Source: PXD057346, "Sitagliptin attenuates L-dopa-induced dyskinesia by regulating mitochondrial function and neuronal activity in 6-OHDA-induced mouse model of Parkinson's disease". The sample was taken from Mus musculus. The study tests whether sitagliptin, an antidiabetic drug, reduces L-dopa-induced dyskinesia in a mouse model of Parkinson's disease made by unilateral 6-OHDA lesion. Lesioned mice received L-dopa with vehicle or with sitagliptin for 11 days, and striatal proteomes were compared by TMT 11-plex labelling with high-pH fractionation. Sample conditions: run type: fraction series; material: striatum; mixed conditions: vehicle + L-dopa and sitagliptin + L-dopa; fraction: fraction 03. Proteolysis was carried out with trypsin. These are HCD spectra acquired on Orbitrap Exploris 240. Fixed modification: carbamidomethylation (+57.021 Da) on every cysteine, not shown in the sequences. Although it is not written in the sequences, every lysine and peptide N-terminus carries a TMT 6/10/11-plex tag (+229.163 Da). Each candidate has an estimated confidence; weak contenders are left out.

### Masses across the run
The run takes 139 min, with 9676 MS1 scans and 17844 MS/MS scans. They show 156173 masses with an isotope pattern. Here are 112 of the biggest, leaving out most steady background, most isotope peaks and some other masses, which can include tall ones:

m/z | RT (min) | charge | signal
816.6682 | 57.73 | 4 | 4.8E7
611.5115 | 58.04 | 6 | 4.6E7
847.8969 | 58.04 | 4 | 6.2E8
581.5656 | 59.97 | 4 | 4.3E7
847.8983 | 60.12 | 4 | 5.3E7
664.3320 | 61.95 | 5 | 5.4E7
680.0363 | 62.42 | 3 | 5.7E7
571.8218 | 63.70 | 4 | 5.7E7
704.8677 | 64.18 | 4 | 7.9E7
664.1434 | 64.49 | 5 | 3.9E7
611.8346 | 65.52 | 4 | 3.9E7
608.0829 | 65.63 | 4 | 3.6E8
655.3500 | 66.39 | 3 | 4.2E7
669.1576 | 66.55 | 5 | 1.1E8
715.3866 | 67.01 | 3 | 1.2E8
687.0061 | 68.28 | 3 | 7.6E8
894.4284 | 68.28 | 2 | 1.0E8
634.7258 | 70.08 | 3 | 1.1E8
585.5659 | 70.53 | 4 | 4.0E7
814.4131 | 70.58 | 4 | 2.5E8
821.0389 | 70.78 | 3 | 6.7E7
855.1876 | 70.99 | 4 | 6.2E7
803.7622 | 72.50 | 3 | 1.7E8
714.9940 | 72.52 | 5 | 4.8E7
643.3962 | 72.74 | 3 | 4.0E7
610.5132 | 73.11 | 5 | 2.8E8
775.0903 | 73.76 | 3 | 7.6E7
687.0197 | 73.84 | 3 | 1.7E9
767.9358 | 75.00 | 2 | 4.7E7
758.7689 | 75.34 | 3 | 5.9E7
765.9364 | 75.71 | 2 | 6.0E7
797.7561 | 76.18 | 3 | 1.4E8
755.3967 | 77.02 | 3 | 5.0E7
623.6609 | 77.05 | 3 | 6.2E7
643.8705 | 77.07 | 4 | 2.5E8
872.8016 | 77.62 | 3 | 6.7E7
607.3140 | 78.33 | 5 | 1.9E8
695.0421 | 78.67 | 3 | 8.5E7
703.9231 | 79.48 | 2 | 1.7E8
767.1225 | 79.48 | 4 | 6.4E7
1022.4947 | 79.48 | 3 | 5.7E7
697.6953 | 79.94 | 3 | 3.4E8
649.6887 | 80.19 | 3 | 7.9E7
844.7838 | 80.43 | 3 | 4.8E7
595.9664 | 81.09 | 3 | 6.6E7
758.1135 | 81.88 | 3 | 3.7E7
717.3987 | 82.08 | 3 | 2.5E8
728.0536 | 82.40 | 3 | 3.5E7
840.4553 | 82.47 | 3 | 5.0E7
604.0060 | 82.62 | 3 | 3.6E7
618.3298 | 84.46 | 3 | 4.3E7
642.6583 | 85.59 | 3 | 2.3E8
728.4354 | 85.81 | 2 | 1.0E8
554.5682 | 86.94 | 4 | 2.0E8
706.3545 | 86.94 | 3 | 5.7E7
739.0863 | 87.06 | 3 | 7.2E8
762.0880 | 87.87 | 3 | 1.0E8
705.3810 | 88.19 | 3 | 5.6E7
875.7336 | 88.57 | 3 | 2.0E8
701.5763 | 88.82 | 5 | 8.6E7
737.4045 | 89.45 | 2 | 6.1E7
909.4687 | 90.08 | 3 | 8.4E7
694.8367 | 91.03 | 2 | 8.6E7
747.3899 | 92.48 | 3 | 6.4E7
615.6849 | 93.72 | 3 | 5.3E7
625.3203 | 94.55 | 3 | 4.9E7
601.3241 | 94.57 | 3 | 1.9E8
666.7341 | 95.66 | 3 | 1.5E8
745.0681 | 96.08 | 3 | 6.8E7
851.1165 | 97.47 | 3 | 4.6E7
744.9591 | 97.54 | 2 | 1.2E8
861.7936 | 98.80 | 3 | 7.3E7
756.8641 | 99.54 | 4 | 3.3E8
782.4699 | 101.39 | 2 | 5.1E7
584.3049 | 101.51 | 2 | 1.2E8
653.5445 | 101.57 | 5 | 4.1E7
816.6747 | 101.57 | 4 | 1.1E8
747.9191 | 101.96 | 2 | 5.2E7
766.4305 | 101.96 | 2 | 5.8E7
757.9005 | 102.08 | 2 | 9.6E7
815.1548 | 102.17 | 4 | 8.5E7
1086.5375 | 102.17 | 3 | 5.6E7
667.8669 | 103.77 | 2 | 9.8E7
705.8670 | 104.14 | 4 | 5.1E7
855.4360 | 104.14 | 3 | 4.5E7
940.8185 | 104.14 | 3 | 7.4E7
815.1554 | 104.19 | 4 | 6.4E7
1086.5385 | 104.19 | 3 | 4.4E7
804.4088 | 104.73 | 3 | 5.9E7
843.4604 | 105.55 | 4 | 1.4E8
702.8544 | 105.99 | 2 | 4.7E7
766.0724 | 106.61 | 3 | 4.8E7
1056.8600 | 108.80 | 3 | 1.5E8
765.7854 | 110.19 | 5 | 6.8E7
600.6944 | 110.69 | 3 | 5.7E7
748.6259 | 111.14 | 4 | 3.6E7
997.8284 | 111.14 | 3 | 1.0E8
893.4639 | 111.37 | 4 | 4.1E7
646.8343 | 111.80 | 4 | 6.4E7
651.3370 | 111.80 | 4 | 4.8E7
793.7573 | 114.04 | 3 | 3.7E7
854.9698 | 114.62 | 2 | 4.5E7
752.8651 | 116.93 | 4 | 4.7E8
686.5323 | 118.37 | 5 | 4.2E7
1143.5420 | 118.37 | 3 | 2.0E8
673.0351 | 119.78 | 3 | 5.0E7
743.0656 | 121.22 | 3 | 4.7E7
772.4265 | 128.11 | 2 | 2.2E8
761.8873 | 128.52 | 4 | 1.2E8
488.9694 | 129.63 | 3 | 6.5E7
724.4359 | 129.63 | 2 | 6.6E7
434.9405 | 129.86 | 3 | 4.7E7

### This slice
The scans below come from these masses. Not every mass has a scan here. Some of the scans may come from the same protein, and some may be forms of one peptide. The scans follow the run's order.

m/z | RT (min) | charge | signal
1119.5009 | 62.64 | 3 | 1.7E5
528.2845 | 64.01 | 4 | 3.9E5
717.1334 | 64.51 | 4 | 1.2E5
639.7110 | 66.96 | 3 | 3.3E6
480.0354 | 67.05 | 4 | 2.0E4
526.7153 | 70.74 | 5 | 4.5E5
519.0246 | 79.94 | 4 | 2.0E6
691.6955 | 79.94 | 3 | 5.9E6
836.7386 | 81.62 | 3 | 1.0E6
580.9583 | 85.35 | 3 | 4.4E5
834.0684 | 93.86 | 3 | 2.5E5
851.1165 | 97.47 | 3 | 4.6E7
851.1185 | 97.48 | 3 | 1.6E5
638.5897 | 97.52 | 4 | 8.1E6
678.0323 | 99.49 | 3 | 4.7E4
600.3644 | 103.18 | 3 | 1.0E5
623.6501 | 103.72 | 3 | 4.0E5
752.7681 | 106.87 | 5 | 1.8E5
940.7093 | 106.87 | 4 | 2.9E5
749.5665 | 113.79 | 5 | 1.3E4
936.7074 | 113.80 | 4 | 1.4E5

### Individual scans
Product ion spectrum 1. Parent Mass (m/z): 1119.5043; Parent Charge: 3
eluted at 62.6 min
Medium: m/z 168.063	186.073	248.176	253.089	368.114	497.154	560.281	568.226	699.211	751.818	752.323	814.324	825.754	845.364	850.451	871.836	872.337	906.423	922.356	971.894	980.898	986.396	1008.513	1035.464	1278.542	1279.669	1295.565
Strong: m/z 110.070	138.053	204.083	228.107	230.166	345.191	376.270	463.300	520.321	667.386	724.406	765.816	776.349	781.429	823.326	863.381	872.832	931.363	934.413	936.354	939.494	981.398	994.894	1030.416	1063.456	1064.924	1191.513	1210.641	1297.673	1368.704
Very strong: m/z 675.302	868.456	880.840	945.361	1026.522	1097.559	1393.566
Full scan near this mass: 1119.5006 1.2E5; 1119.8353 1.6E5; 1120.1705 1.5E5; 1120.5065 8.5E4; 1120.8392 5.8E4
Fragment assignments: 376.270 (y1 +K), 463.300 (y2 +S), 520.321 (y3 +G), 667.386 (y4 +F), 724.406 (y5 +G), 781.429 (y6 +G), 868.456 (y7 +S), 939.494 (y8 +A), 1026.522 (y9 +S), 1097.559 (y10 +A), 1210.641 (y11 +L), 1297.673 (y12 +S), 1368.704 (y13 +A), 345.191 (b1 +D), 560.281 (b3 +SQ), 675.302 (b4 +D), 776.349 (b5 +T), 863.381 (b6 +S), 934.413 (b7 +A), 1063.456 (b8 +E), 1191.513 (b9 +Q), 1278.542 (b10 +S), 1393.566 (b11 +D), 765.816 (b12 2+ +H), 823.326 (b13 2+ +D), 880.840 (b14 2+ +D), 945.361 (b15 2+ +E), 994.894 (b16 2+ +V), 1030.416 (b17 2+ +A), 850.451 (y7-H2O), 1008.513 (y9-H2O), 1279.669 (y12-H2O), 845.364 (b6-H2O), 814.324 (b13-H2O 2+), 871.836 (b14-H2O 2+), 936.354 (b15-H2O 2+), 1064.924 (b18-H2O 2+), 906.423 (a7), 1035.464 (a8), 253.089 (internal-DH), 368.114 (internal-DHD), 497.154 (internal-HDDE), 110.070 (imm(H)), 230.166 (tag ion), 872.337 (b14-H2O 2+ isotope), 872.832 (b14-H2O 2+ 2nd isotope)
Likeliest peptide: DSQDTSAEQSDHDDEVASLASASGGFGSK - confident, 99%

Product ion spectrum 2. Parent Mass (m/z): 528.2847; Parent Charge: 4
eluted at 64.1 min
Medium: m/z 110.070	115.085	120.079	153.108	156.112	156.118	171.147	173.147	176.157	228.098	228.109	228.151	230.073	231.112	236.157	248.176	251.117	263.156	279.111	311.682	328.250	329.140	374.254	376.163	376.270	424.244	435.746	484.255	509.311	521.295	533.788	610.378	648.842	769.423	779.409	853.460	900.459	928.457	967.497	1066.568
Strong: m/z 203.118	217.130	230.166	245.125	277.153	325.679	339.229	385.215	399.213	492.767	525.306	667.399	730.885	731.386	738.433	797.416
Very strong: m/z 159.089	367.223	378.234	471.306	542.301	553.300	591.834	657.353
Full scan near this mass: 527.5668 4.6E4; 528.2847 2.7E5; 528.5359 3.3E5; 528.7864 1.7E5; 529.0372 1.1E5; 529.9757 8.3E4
Fragment assignments: -
Likeliest peptide: no reliable match

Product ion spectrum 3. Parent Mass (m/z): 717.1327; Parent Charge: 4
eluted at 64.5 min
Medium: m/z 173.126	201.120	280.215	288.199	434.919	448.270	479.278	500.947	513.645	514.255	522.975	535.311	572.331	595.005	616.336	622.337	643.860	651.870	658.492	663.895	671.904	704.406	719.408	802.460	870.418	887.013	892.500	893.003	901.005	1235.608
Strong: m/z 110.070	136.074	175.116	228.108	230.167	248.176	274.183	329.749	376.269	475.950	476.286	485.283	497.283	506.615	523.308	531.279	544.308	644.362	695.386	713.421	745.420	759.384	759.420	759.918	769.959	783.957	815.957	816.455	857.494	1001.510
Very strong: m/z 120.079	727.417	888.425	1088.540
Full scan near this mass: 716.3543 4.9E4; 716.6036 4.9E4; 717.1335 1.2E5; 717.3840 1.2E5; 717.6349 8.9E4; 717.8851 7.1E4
Fragment assignments: 175.116 (y1 +R), 274.183 (y2 +V), 531.279 (y4 +QE), 644.362 (y5 +I), 759.384 (y6 +D), 888.425 (y7 +E), 1001.510 (y8 +I), 1088.540 (y9 +S), 1235.608 (y10 +F), 651.870 (b7 2+), 434.919 (b7 3+), 695.386 (b8 2+ +S), 759.420 (b9 2+ +Q), 506.615 (b9 3+), 815.957 (b10 2+ +L), 544.308 (b10 3+), 622.337 (b12 3+ +FS), 514.255 (y4-NH3), 870.418 (y7-H2O), 658.492 (a2), 120.079 (imm(F)), 230.167 (tag ion), 759.918 (b9 2+ isotope), 816.455 (b10 2+ isotope)
Likeliest peptide: KVM[Oxidation]RSPESQLFSIEDIQEVR - confident, 99%

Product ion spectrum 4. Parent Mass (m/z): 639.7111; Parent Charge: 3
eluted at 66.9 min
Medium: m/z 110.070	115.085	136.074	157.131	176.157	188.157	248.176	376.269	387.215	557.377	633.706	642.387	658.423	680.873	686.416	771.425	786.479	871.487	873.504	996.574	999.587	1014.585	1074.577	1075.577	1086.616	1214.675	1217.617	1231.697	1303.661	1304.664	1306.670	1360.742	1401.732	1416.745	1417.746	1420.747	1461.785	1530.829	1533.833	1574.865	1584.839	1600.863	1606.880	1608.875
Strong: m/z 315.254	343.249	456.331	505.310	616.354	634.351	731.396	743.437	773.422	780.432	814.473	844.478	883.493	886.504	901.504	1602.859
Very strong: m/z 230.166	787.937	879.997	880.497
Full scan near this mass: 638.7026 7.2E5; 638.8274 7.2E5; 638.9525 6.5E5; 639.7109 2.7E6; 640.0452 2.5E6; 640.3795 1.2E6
Fragment assignments: 376.269 (y1 +K), 505.310 (y2 +E), 634.351 (y3 +Q[Deamidated]), 1231.697 (y9), 616.354 (y9 2+), 1360.742 (y10 +E), 680.873 (y10 2+), 1461.785 (y11 +T), 731.396 (y11 2+), 1574.865 (y12 +I), 787.937 (y12 2+), 343.249 (b1 +I), 456.331 (b2 +I), 557.377 (b3 +T), 686.416 (b4 +E), 743.437 (b5 +G), 814.473 (b6 +A), 901.504 (b7 +S), 1014.585 (b8 +I), 642.387 (b10 2+ +LR), 771.425 (b12 2+ +Q[Deamidated]E), 773.422 (y4-NH3), 387.215 (y4-NH3 2+), 886.504 (y5-NH3), 999.587 (y6-NH3), 1086.616 (y7-NH3), 1214.675 (y9-NH3), 883.493 (b7-H2O), 996.574 (b8-H2O), 315.254 (a1), 658.423 (a4), 786.479 (a6), 873.504 (a7), 633.706 (precursor-H2O 3+), 230.166 (tag ion)
Likeliest peptide: IITEGASILRQ[Deamidated]EK - confident, 99%

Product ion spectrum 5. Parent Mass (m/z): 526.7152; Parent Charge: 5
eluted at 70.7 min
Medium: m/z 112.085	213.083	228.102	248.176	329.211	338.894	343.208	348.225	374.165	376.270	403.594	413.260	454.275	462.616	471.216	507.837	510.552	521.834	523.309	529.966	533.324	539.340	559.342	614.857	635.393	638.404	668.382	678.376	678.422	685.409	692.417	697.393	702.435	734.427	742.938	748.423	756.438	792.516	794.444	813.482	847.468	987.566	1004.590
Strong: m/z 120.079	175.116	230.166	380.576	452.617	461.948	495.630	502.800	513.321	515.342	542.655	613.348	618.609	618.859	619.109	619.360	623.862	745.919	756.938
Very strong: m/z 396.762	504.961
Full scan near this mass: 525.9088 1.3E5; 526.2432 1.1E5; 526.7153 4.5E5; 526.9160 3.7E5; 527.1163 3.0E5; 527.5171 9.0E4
Fragment assignments: 175.116 (y1 +R), 792.516 (y4 +FIK), 396.762 (y4 2+), 454.275 (y5 2+ +D), 1004.590 (y6 +P), 502.800 (y6 2+), 559.342 (y7 2+ +L), 623.862 (y8 2+ +E), 697.393 (y9 2+ +F), 745.919 (y10 2+ +P), 794.444 (y11 2+ +P), 529.966 (y11 3+), 685.409 (b4), 343.208 (b4 2+), 521.834 (b5 2+ +K), 348.225 (b5 3+), 380.576 (b6 3+ +P), 692.417 (b8 2+ +PF), 461.948 (b8 3+), 756.938 (b9 2+ +E), 504.961 (b9 3+), 813.482 (b10 2+ +L), 542.655 (b10 3+), 613.348 (b12 3+ +PD), 515.342 (y2-NH3), 987.566 (y6-NH3), 614.857 (y8-H2O 2+), 539.340 (b3-NH3), 668.382 (b4-NH3), 513.321 (b5-NH3 2+), 748.423 (b9-NH3 2+), 523.309 (precursor-NH3 5+), 213.083 (internal-PD), 374.165 (internal-PFE), 471.216 (internal-PPFE), 112.085 (imm(R-NH3)), 120.079 (imm(F)), 230.166 (tag ion)
Likeliest peptide: RGIEKPPFELPDFIKR - confident, 99%

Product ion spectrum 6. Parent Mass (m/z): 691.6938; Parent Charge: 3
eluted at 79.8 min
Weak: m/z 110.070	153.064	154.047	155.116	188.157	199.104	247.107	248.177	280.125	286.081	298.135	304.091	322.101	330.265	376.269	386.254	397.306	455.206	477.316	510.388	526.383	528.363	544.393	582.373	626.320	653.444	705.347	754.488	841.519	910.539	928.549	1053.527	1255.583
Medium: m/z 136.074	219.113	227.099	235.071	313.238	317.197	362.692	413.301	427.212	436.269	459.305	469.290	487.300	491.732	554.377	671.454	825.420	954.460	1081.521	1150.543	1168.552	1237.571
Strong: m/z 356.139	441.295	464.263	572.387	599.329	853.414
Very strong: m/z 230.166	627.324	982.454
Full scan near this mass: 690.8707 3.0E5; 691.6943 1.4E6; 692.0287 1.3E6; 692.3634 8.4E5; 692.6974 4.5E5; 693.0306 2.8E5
Fragment assignments: 376.269 (y1 +K), 459.305 (y2 +T[Dehydrated]), 572.387 (y3 +L), 671.454 (y4 +V), 317.197 (b1 +S), 464.263 (b2 +F), 627.324 (b3 +Y), 853.414 (b5 +PE), 982.454 (b6 +E), 1081.521 (b7 +V), 1168.552 (b8 +S), 1255.583 (b9 +S), 441.295 (y2-H2O), 554.377 (y3-H2O), 653.444 (y4-H2O), 754.488 (y5-CH4SO), 841.519 (y6-CH4SO), 928.549 (y7-CH4SO), 1150.543 (b8-H2O), 1237.571 (b9-H2O), 436.269 (a2), 599.329 (a3), 825.420 (a5), 954.460 (a6), 1053.527 (a7), 199.104 (internal-PE-CO), 219.113 (internal-M[Oxidation]V-CO), 227.099 (internal-PE), 235.071 (internal-SM[Oxidation]), 247.107 (internal-M[Oxidation]V), 304.091 (internal-SSM[Oxidation]-H2O), 322.101 (internal-SSM[Oxidation]), 356.139 (internal-PEE), 455.206 (internal-PEEV), 136.074 (imm(Y)), 230.166 (tag ion)
Likeliest peptide: SFYPEEVSSM[Oxidation]VLT[Dehydrated]K - fairly confident, 90%

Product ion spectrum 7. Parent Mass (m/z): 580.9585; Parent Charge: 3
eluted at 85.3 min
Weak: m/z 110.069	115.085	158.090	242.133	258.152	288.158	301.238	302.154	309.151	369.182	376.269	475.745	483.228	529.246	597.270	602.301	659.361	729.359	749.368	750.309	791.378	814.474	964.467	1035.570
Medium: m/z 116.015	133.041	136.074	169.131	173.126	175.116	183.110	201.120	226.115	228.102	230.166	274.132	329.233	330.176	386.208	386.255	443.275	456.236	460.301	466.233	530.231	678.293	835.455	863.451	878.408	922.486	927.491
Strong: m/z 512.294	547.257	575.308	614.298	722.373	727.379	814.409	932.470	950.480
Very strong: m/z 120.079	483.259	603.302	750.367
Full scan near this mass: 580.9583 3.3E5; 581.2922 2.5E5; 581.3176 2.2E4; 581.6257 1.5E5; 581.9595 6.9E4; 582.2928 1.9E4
Fragment assignments: 175.116 (y1 +R), 547.257 (y4 +PQM[Oxidation]), 274.132 (y4 2+), 678.293 (y5 +M), 791.378 (y6 +L), 878.408 (y7 +S), 329.233 (b1 +V), 386.255 (b2 +G), 443.275 (b3 +G), 603.302 (b4 +C), 750.367 (b5 +F), 863.451 (b6 +L), 950.480 (b7 +S), 158.090 (y1-NH3), 258.152 (y2-CH4SO), 386.208 (y3-CH4SO), 483.259 (y4-CH4SO), 529.246 (y4-H2O), 530.231 (y4-NH3), 242.133 (y4-CH4SO 2+), 614.298 (y5-CH4SO), 727.379 (y6-CH4SO), 814.409 (y7-CH4SO), 927.491 (y8-CH4SO), 932.470 (b7-H2O), 301.238 (a1), 575.308 (a4), 722.373 (a5), 835.455 (a6), 922.486 (a7), 173.126 (internal-LS-CO), 183.110 (internal-LS-H2O), 201.120 (internal-LS), 226.115 (internal-PQ), 120.079 (imm(F)), 133.041 (imm(C(cam))), 230.166 (tag ion)
Likeliest peptide: VGGCFLSLMPQM[Oxidation]R - confident, 99%

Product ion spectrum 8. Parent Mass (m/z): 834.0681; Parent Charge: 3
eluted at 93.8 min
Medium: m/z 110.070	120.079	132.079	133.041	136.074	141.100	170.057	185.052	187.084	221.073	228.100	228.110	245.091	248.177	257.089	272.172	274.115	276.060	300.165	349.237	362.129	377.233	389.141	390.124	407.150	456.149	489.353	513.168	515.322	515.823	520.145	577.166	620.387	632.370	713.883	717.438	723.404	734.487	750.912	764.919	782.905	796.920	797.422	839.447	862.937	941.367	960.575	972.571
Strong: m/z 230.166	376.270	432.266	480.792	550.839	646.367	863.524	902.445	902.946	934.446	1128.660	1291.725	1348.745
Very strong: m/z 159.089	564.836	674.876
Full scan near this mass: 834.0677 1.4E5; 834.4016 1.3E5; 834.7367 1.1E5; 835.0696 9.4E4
Fragment assignments: 221.073 (y2 +SD), 407.150 (y3 +W), 377.233 (b1 +F), 734.487 (b2 +K), 863.524 (b3 +E), 432.266 (b3 2+), 960.575 (b4 +P), 480.792 (b4 2+), 1128.660 (b6 +PA), 564.836 (b6 2+), 1291.725 (b7 +Y), 646.367 (b7 2+), 1348.745 (b8 +G), 674.876 (b8 2+), 723.404 (b9 2+ +P), 796.920 (b10 2+ +M[Oxidation]), 934.446 (b12 2+ +CD), 389.141 (y3-H2O), 349.237 (a1), 245.091 (internal-PM[Oxidation]), 272.172 (internal-LW-CO), 274.115 (internal-WS), 276.060 (internal-CD), 300.165 (internal-LW), 520.145 (internal-PM[Oxidation]CD), 120.079 (imm(F)), 133.041 (imm(C(cam))), 136.074 (imm(Y)), 159.089 (imm(W)), 230.166 (tag ion), 797.422 (b10 2+ isotope)
Likeliest peptide: FKEPPAYGPM[Oxidation]CDILWSD - confident, 99%

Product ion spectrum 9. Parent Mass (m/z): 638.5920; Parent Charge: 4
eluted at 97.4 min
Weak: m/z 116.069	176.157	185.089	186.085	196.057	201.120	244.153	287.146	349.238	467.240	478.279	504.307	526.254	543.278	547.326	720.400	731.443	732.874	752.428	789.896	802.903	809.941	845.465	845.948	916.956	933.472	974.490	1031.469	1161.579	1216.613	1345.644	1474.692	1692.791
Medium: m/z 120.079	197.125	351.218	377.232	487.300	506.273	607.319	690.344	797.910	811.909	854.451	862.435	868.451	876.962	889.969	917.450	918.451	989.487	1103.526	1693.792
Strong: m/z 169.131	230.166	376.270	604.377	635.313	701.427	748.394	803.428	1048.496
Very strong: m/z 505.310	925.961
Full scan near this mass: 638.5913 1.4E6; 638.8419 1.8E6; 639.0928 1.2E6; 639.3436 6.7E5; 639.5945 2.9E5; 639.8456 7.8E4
Fragment assignments: 376.270 (y1 +K), 505.310 (y2 +E), 604.377 (y3 +V), 701.427 (y4 +P), 351.218 (y4 2+), 752.428 (y11 2+), 809.941 (y12 2+ +D), 845.465 (y13 2+ +A), 377.232 (b1 +F), 506.273 (b2 +E), 635.313 (b3 +E), 748.394 (b4 +L), 862.435 (b5 +N), 933.472 (b6 +A), 1048.496 (b7 +D), 1161.579 (b8 +L), 732.874 (b10 2+ +FR), 811.909 (b12 2+ +GT), 868.451 (b13 2+ +L), 925.961 (b14 2+ +D), 974.490 (b15 2+ +P), 487.300 (y2-H2O), 244.153 (y2-H2O 2+), 1031.469 (b7-NH3), 802.903 (b12-H2O 2+), 916.956 (b14-H2O 2+), 917.450 (b14-NH3 2+), 349.238 (a1), 478.279 (a2), 607.319 (a3), 720.400 (a4), 169.131 (internal-PV-CO), 186.085 (internal-NA), 197.125 (internal-PV), 120.079 (imm(F)), 230.166 (tag ion)
Likeliest peptide: FEELNADLFRGTLDPVEK - confident, 99%

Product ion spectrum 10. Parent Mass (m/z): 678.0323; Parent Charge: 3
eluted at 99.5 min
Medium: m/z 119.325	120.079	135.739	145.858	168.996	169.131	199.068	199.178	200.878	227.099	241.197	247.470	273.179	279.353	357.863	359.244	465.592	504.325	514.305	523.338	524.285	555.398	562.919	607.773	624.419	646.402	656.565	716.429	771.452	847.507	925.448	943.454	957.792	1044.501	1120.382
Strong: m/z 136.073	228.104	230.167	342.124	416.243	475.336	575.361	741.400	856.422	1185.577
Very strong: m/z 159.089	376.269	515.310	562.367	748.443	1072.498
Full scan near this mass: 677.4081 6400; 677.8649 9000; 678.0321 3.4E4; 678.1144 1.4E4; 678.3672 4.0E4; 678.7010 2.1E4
Fragment assignments: 376.269 (y1 +K), 475.336 (y2 +V), 562.367 (y3 +S), 748.443 (y4 +W), 847.507 (y5 +V), 416.243 (b1 +W), 515.310 (b2 +V), 741.400 (b4 +PE), 856.422 (b5 +N[Deamidated]), 943.454 (b6 +S), 1072.498 (b7 +E), 1185.577 (b8 +I), 359.244 (y1-NH3), 925.448 (b6-H2O), 1044.501 (a7), 227.099 (internal-PE), 342.124 (internal-PEN[Deamidated]), 159.089 (imm(W)), 230.167 (tag ion)
Likeliest peptide: WVPEN[Deamidated]SEIVWSVK - confident, 99%

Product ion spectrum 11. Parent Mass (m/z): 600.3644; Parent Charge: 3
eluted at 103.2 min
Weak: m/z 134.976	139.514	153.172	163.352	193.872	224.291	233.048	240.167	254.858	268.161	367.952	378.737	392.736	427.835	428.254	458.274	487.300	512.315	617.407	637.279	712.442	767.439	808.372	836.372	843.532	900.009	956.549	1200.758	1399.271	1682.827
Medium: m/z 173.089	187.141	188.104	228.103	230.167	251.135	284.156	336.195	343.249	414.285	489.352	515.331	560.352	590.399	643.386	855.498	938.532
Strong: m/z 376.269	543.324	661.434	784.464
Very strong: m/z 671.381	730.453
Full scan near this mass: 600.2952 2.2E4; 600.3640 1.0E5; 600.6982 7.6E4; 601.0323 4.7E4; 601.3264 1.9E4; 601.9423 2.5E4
Fragment assignments: 376.269 (y1 +K), 489.352 (y2 +I), 617.407 (y3 +Q), 343.249 (b1 +L), 414.285 (b2 +A), 671.381 (b4 +QE), 784.464 (b5 +L), 767.439 (b5-NH3), 643.386 (a4), 230.167 (tag ion)
Likeliest peptide: LAQELVTPTQIK - tentative, 40%; alternatively LAQEVLTPTQIK - doubtful, 35%
These differ by one swap of neighbours.

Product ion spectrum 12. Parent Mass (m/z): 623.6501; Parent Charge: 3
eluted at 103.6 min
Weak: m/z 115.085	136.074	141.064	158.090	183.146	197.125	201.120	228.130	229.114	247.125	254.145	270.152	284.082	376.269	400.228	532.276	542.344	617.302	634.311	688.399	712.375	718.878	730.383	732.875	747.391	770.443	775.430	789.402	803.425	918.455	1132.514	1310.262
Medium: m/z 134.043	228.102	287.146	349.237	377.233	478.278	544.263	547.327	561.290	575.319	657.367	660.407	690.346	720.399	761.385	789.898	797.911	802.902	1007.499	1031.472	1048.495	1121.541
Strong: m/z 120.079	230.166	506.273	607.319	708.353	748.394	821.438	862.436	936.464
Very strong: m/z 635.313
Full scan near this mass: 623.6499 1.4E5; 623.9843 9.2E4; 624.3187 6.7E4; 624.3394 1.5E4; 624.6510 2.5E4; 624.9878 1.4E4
Compared with scan 9, the neutral mass is about 682.41 Da lighter. Recurring here: scan 9's b1, b2, b3, b4, b5, b7 and b10 2+.
Fragment assignments: 134.043 (y1 +D), 247.125 (y2 +L), 561.290 (y5 +RGT), 708.353 (y6 +F), 821.438 (y7 +L), 936.464 (y8 +D), 1007.499 (y9 +A), 1121.541 (y10 +N), 377.233 (b1 +F), 506.273 (b2 +E), 635.313 (b3 +E), 748.394 (b4 +L), 862.436 (b5 +N), 1048.495 (b7 +AD), 732.875 (b10 2+ +LFR), 761.385 (b11 2+ +G), 229.114 (y2-H2O), 544.263 (y5-NH3), 690.346 (y6-H2O), 803.425 (y7-H2O), 918.455 (y8-H2O), 617.302 (b3-H2O), 730.383 (b4-H2O), 1031.472 (b7-NH3), 802.902 (b12-H2O 2+), 349.237 (a1), 478.278 (a2), 607.319 (a3), 720.399 (a4), 228.130 (internal-LN), 532.276 (internal-DLFR), 120.079 (imm(F)), 230.166 (tag ion)
Likeliest peptide: FEELNADLFRGTLD - confident, 99%

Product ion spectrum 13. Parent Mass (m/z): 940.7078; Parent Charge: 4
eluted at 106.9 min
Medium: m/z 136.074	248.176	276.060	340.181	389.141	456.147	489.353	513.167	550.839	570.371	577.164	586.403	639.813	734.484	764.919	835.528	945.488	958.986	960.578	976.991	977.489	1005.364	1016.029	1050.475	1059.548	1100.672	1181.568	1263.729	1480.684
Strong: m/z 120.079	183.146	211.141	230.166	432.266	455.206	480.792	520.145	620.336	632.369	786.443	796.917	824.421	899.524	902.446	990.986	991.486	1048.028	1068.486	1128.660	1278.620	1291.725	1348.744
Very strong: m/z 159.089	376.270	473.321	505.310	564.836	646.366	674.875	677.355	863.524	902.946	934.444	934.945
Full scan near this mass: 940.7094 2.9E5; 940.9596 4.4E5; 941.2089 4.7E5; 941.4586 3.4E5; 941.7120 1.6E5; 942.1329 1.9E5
Compared with scan 8, this peptide measures about 1259.62 Da heavier. Recurring here: scan 8's b6, b6 2+, b7, b7 2+, b8, b8 2+, b10 2+ and b12 2+. Shifted by that mass: that scan's y2 to 1480.684 (y11 here).
Fragment assignments: 376.270 (y1 +K), 505.310 (y2 +E), 620.336 (y3 +N[Deamidated]), 677.355 (y4 +G), 824.421 (y5 +F), 1068.486 (y7 +ED), 1181.568 (y8 +L), 1278.620 (y9 +P), 639.813 (y9 2+), 1480.684 (y11 +SD), 734.484 (b2 +FK), 863.524 (b3 +E), 432.266 (b3 2+), 960.578 (b4 +P), 480.792 (b4 2+), 1128.660 (b6 +PA), 564.836 (b6 2+), 1291.725 (b7 +Y), 646.366 (b7 2+), 1348.744 (b8 +G), 674.875 (b8 2+), 796.917 (b10 2+ +PM[Oxidation]), 934.444 (b12 2+ +CD), 990.986 (b13 2+ +I), 1050.475 (y7-H2O), 835.528 (a3), 1100.672 (a6), 1263.729 (a7), 183.146 (internal-PL-CO), 211.141 (internal-PL), 276.060 (internal-CD), 340.181 (internal-PLE), 389.141 (internal-CDI), 455.206 (internal-DPLE), 520.145 (internal-PM[Oxidation]CD), 120.079 (imm(F)), 136.074 (imm(Y)), 159.089 (imm(W)), 230.166 (tag ion), 934.945 (b12 2+ isotope), 991.486 (b13 2+ isotope)
Likeliest peptide: FKEPPAYGPM[Oxidation]CDILWSDPLEDFGN[Deamidated]EK - fairly confident, 95%

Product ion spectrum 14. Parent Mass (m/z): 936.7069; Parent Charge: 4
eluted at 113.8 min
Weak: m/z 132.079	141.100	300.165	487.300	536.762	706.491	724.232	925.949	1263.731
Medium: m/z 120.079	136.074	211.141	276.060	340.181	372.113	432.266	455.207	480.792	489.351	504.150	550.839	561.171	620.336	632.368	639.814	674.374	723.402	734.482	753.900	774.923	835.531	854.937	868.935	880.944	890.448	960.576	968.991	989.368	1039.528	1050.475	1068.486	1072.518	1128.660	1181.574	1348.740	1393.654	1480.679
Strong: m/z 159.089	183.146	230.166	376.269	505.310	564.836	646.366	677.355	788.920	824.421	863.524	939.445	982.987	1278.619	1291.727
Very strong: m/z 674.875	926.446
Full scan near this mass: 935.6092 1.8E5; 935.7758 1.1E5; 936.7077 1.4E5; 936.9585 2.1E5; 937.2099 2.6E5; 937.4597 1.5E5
Relative to scan 13, the neutral mass is about 16.00 Da lighter. Shared peaks include that scan's y3, y4, y5, y7, y8, y9, y9 2+ and y11. Shifted by that mass, divided by the ion's charge: that scan's b10 2+ to 788.920, b12 2+ to 926.446, b13 2+ to 982.987.
Fragment assignments: 376.269 (y1 +K), 505.310 (y2 +E), 620.336 (y3 +N[Deamidated]), 677.355 (y4 +G), 824.421 (y5 +F), 939.445 (y6 +D), 1068.486 (y7 +E), 1181.574 (y8 +L), 1278.619 (y9 +P), 639.814 (y9 2+), 1393.654 (y10 +D), 1480.679 (y11 +S), 734.482 (b2 +FK), 863.524 (b3 +E), 432.266 (b3 2+), 960.576 (b4 +P), 480.792 (b4 2+), 1128.660 (b6 +PA), 564.836 (b6 2+), 1291.727 (b7 +Y), 646.366 (b7 2+), 1348.740 (b8 +G), 674.875 (b8 2+), 723.402 (b9 2+ +P), 788.920 (b10 2+ +M), 868.935 (b11 2+ +C), 926.446 (b12 2+ +D), 982.987 (b13 2+ +I), 1039.528 (b14 2+ +L), 487.300 (y2-H2O), 1050.475 (y7-H2O), 706.491 (a2), 835.531 (a3), 1263.731 (a7), 183.146 (internal-PL-CO), 211.141 (internal-PL), 276.060 (internal-CD), 300.165 (internal-LW), 340.181 (internal-PLE), 455.207 (internal-DPLE), 504.150 (internal-PMCD), 120.079 (imm(F)), 136.074 (imm(Y)), 159.089 (imm(W)), 230.166 (tag ion)
Likeliest peptide: FKEPPAYGPMCDILWSDPLEDFGN[Deamidated]EK - confident, 99%

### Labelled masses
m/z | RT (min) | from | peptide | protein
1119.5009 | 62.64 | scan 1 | DSQDTSAEQSDHDDEVASLASASGGFGSK | Edc4
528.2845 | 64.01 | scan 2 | unlabelled | -
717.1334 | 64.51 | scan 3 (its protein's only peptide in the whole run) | KVM[Oxidation]RSPESQLFSIEDIQEVR | Plcd1 (rests on one peptide)
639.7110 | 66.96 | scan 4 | IITEGASILRQ[Deamidated]EK | Ppp3ca
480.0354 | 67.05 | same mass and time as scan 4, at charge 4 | IITEGASILRQ[Deamidated]EK | Ppp3ca
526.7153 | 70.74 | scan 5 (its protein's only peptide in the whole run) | RGIEKPPFELPDFIKR | Sf3b2 (rests on one peptide)
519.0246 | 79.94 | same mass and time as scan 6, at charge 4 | SFYPEEVSSM[Oxidation]VLT[Dehydrated]K | Hspa8
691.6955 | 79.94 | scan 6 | SFYPEEVSSM[Oxidation]VLT[Dehydrated]K | Hspa8
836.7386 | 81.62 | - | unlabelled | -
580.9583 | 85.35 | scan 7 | VGGCFLSLMPQM[Oxidation]R | Arhgef7
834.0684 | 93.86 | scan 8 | FKEPPAYGPM[Oxidation]CDILWSD | Ppp3ca
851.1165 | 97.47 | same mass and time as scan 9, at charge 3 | FEELNADLFRGTLDPVEK | Hspa8
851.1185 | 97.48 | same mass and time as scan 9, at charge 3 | FEELNADLFRGTLDPVEK | Hspa8
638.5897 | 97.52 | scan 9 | FEELNADLFRGTLDPVEK | Hspa8
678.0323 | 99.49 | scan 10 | WVPEN[Deamidated]SEIVWSVK | Ap1m1
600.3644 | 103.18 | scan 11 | LAQELVTPTQIK (only a guess) | -
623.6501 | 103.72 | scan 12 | FEELNADLFRGTLD | Hspa8
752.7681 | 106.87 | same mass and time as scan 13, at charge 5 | FKEPPAYGPM[Oxidation]CDILWSDPLEDFGN[Deamidated]EK | Ppp3ca
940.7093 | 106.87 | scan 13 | FKEPPAYGPM[Oxidation]CDILWSDPLEDFGN[Deamidated]EK | Ppp3ca
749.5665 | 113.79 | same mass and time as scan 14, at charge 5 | FKEPPAYGPMCDILWSDPLEDFGN[Deamidated]EK | Ppp3ca
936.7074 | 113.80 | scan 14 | FKEPPAYGPMCDILWSDPLEDFGN[Deamidated]EK | Ppp3ca

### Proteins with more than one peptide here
- Scans 4, 8, 13 and 14: 3 peptides of Protein phosphatase 3 catalytic subunit alpha (Ppp3ca, P63328). These scans cover residues 64-76 and 218-243 of its 521 residues.
- Scans 6, 9 and 12: 3 peptides of Heat shock cognate 71 kDa protein (Hspa8, P63017). These scans cover residues 113-126 and 302-319 of its 646 residues.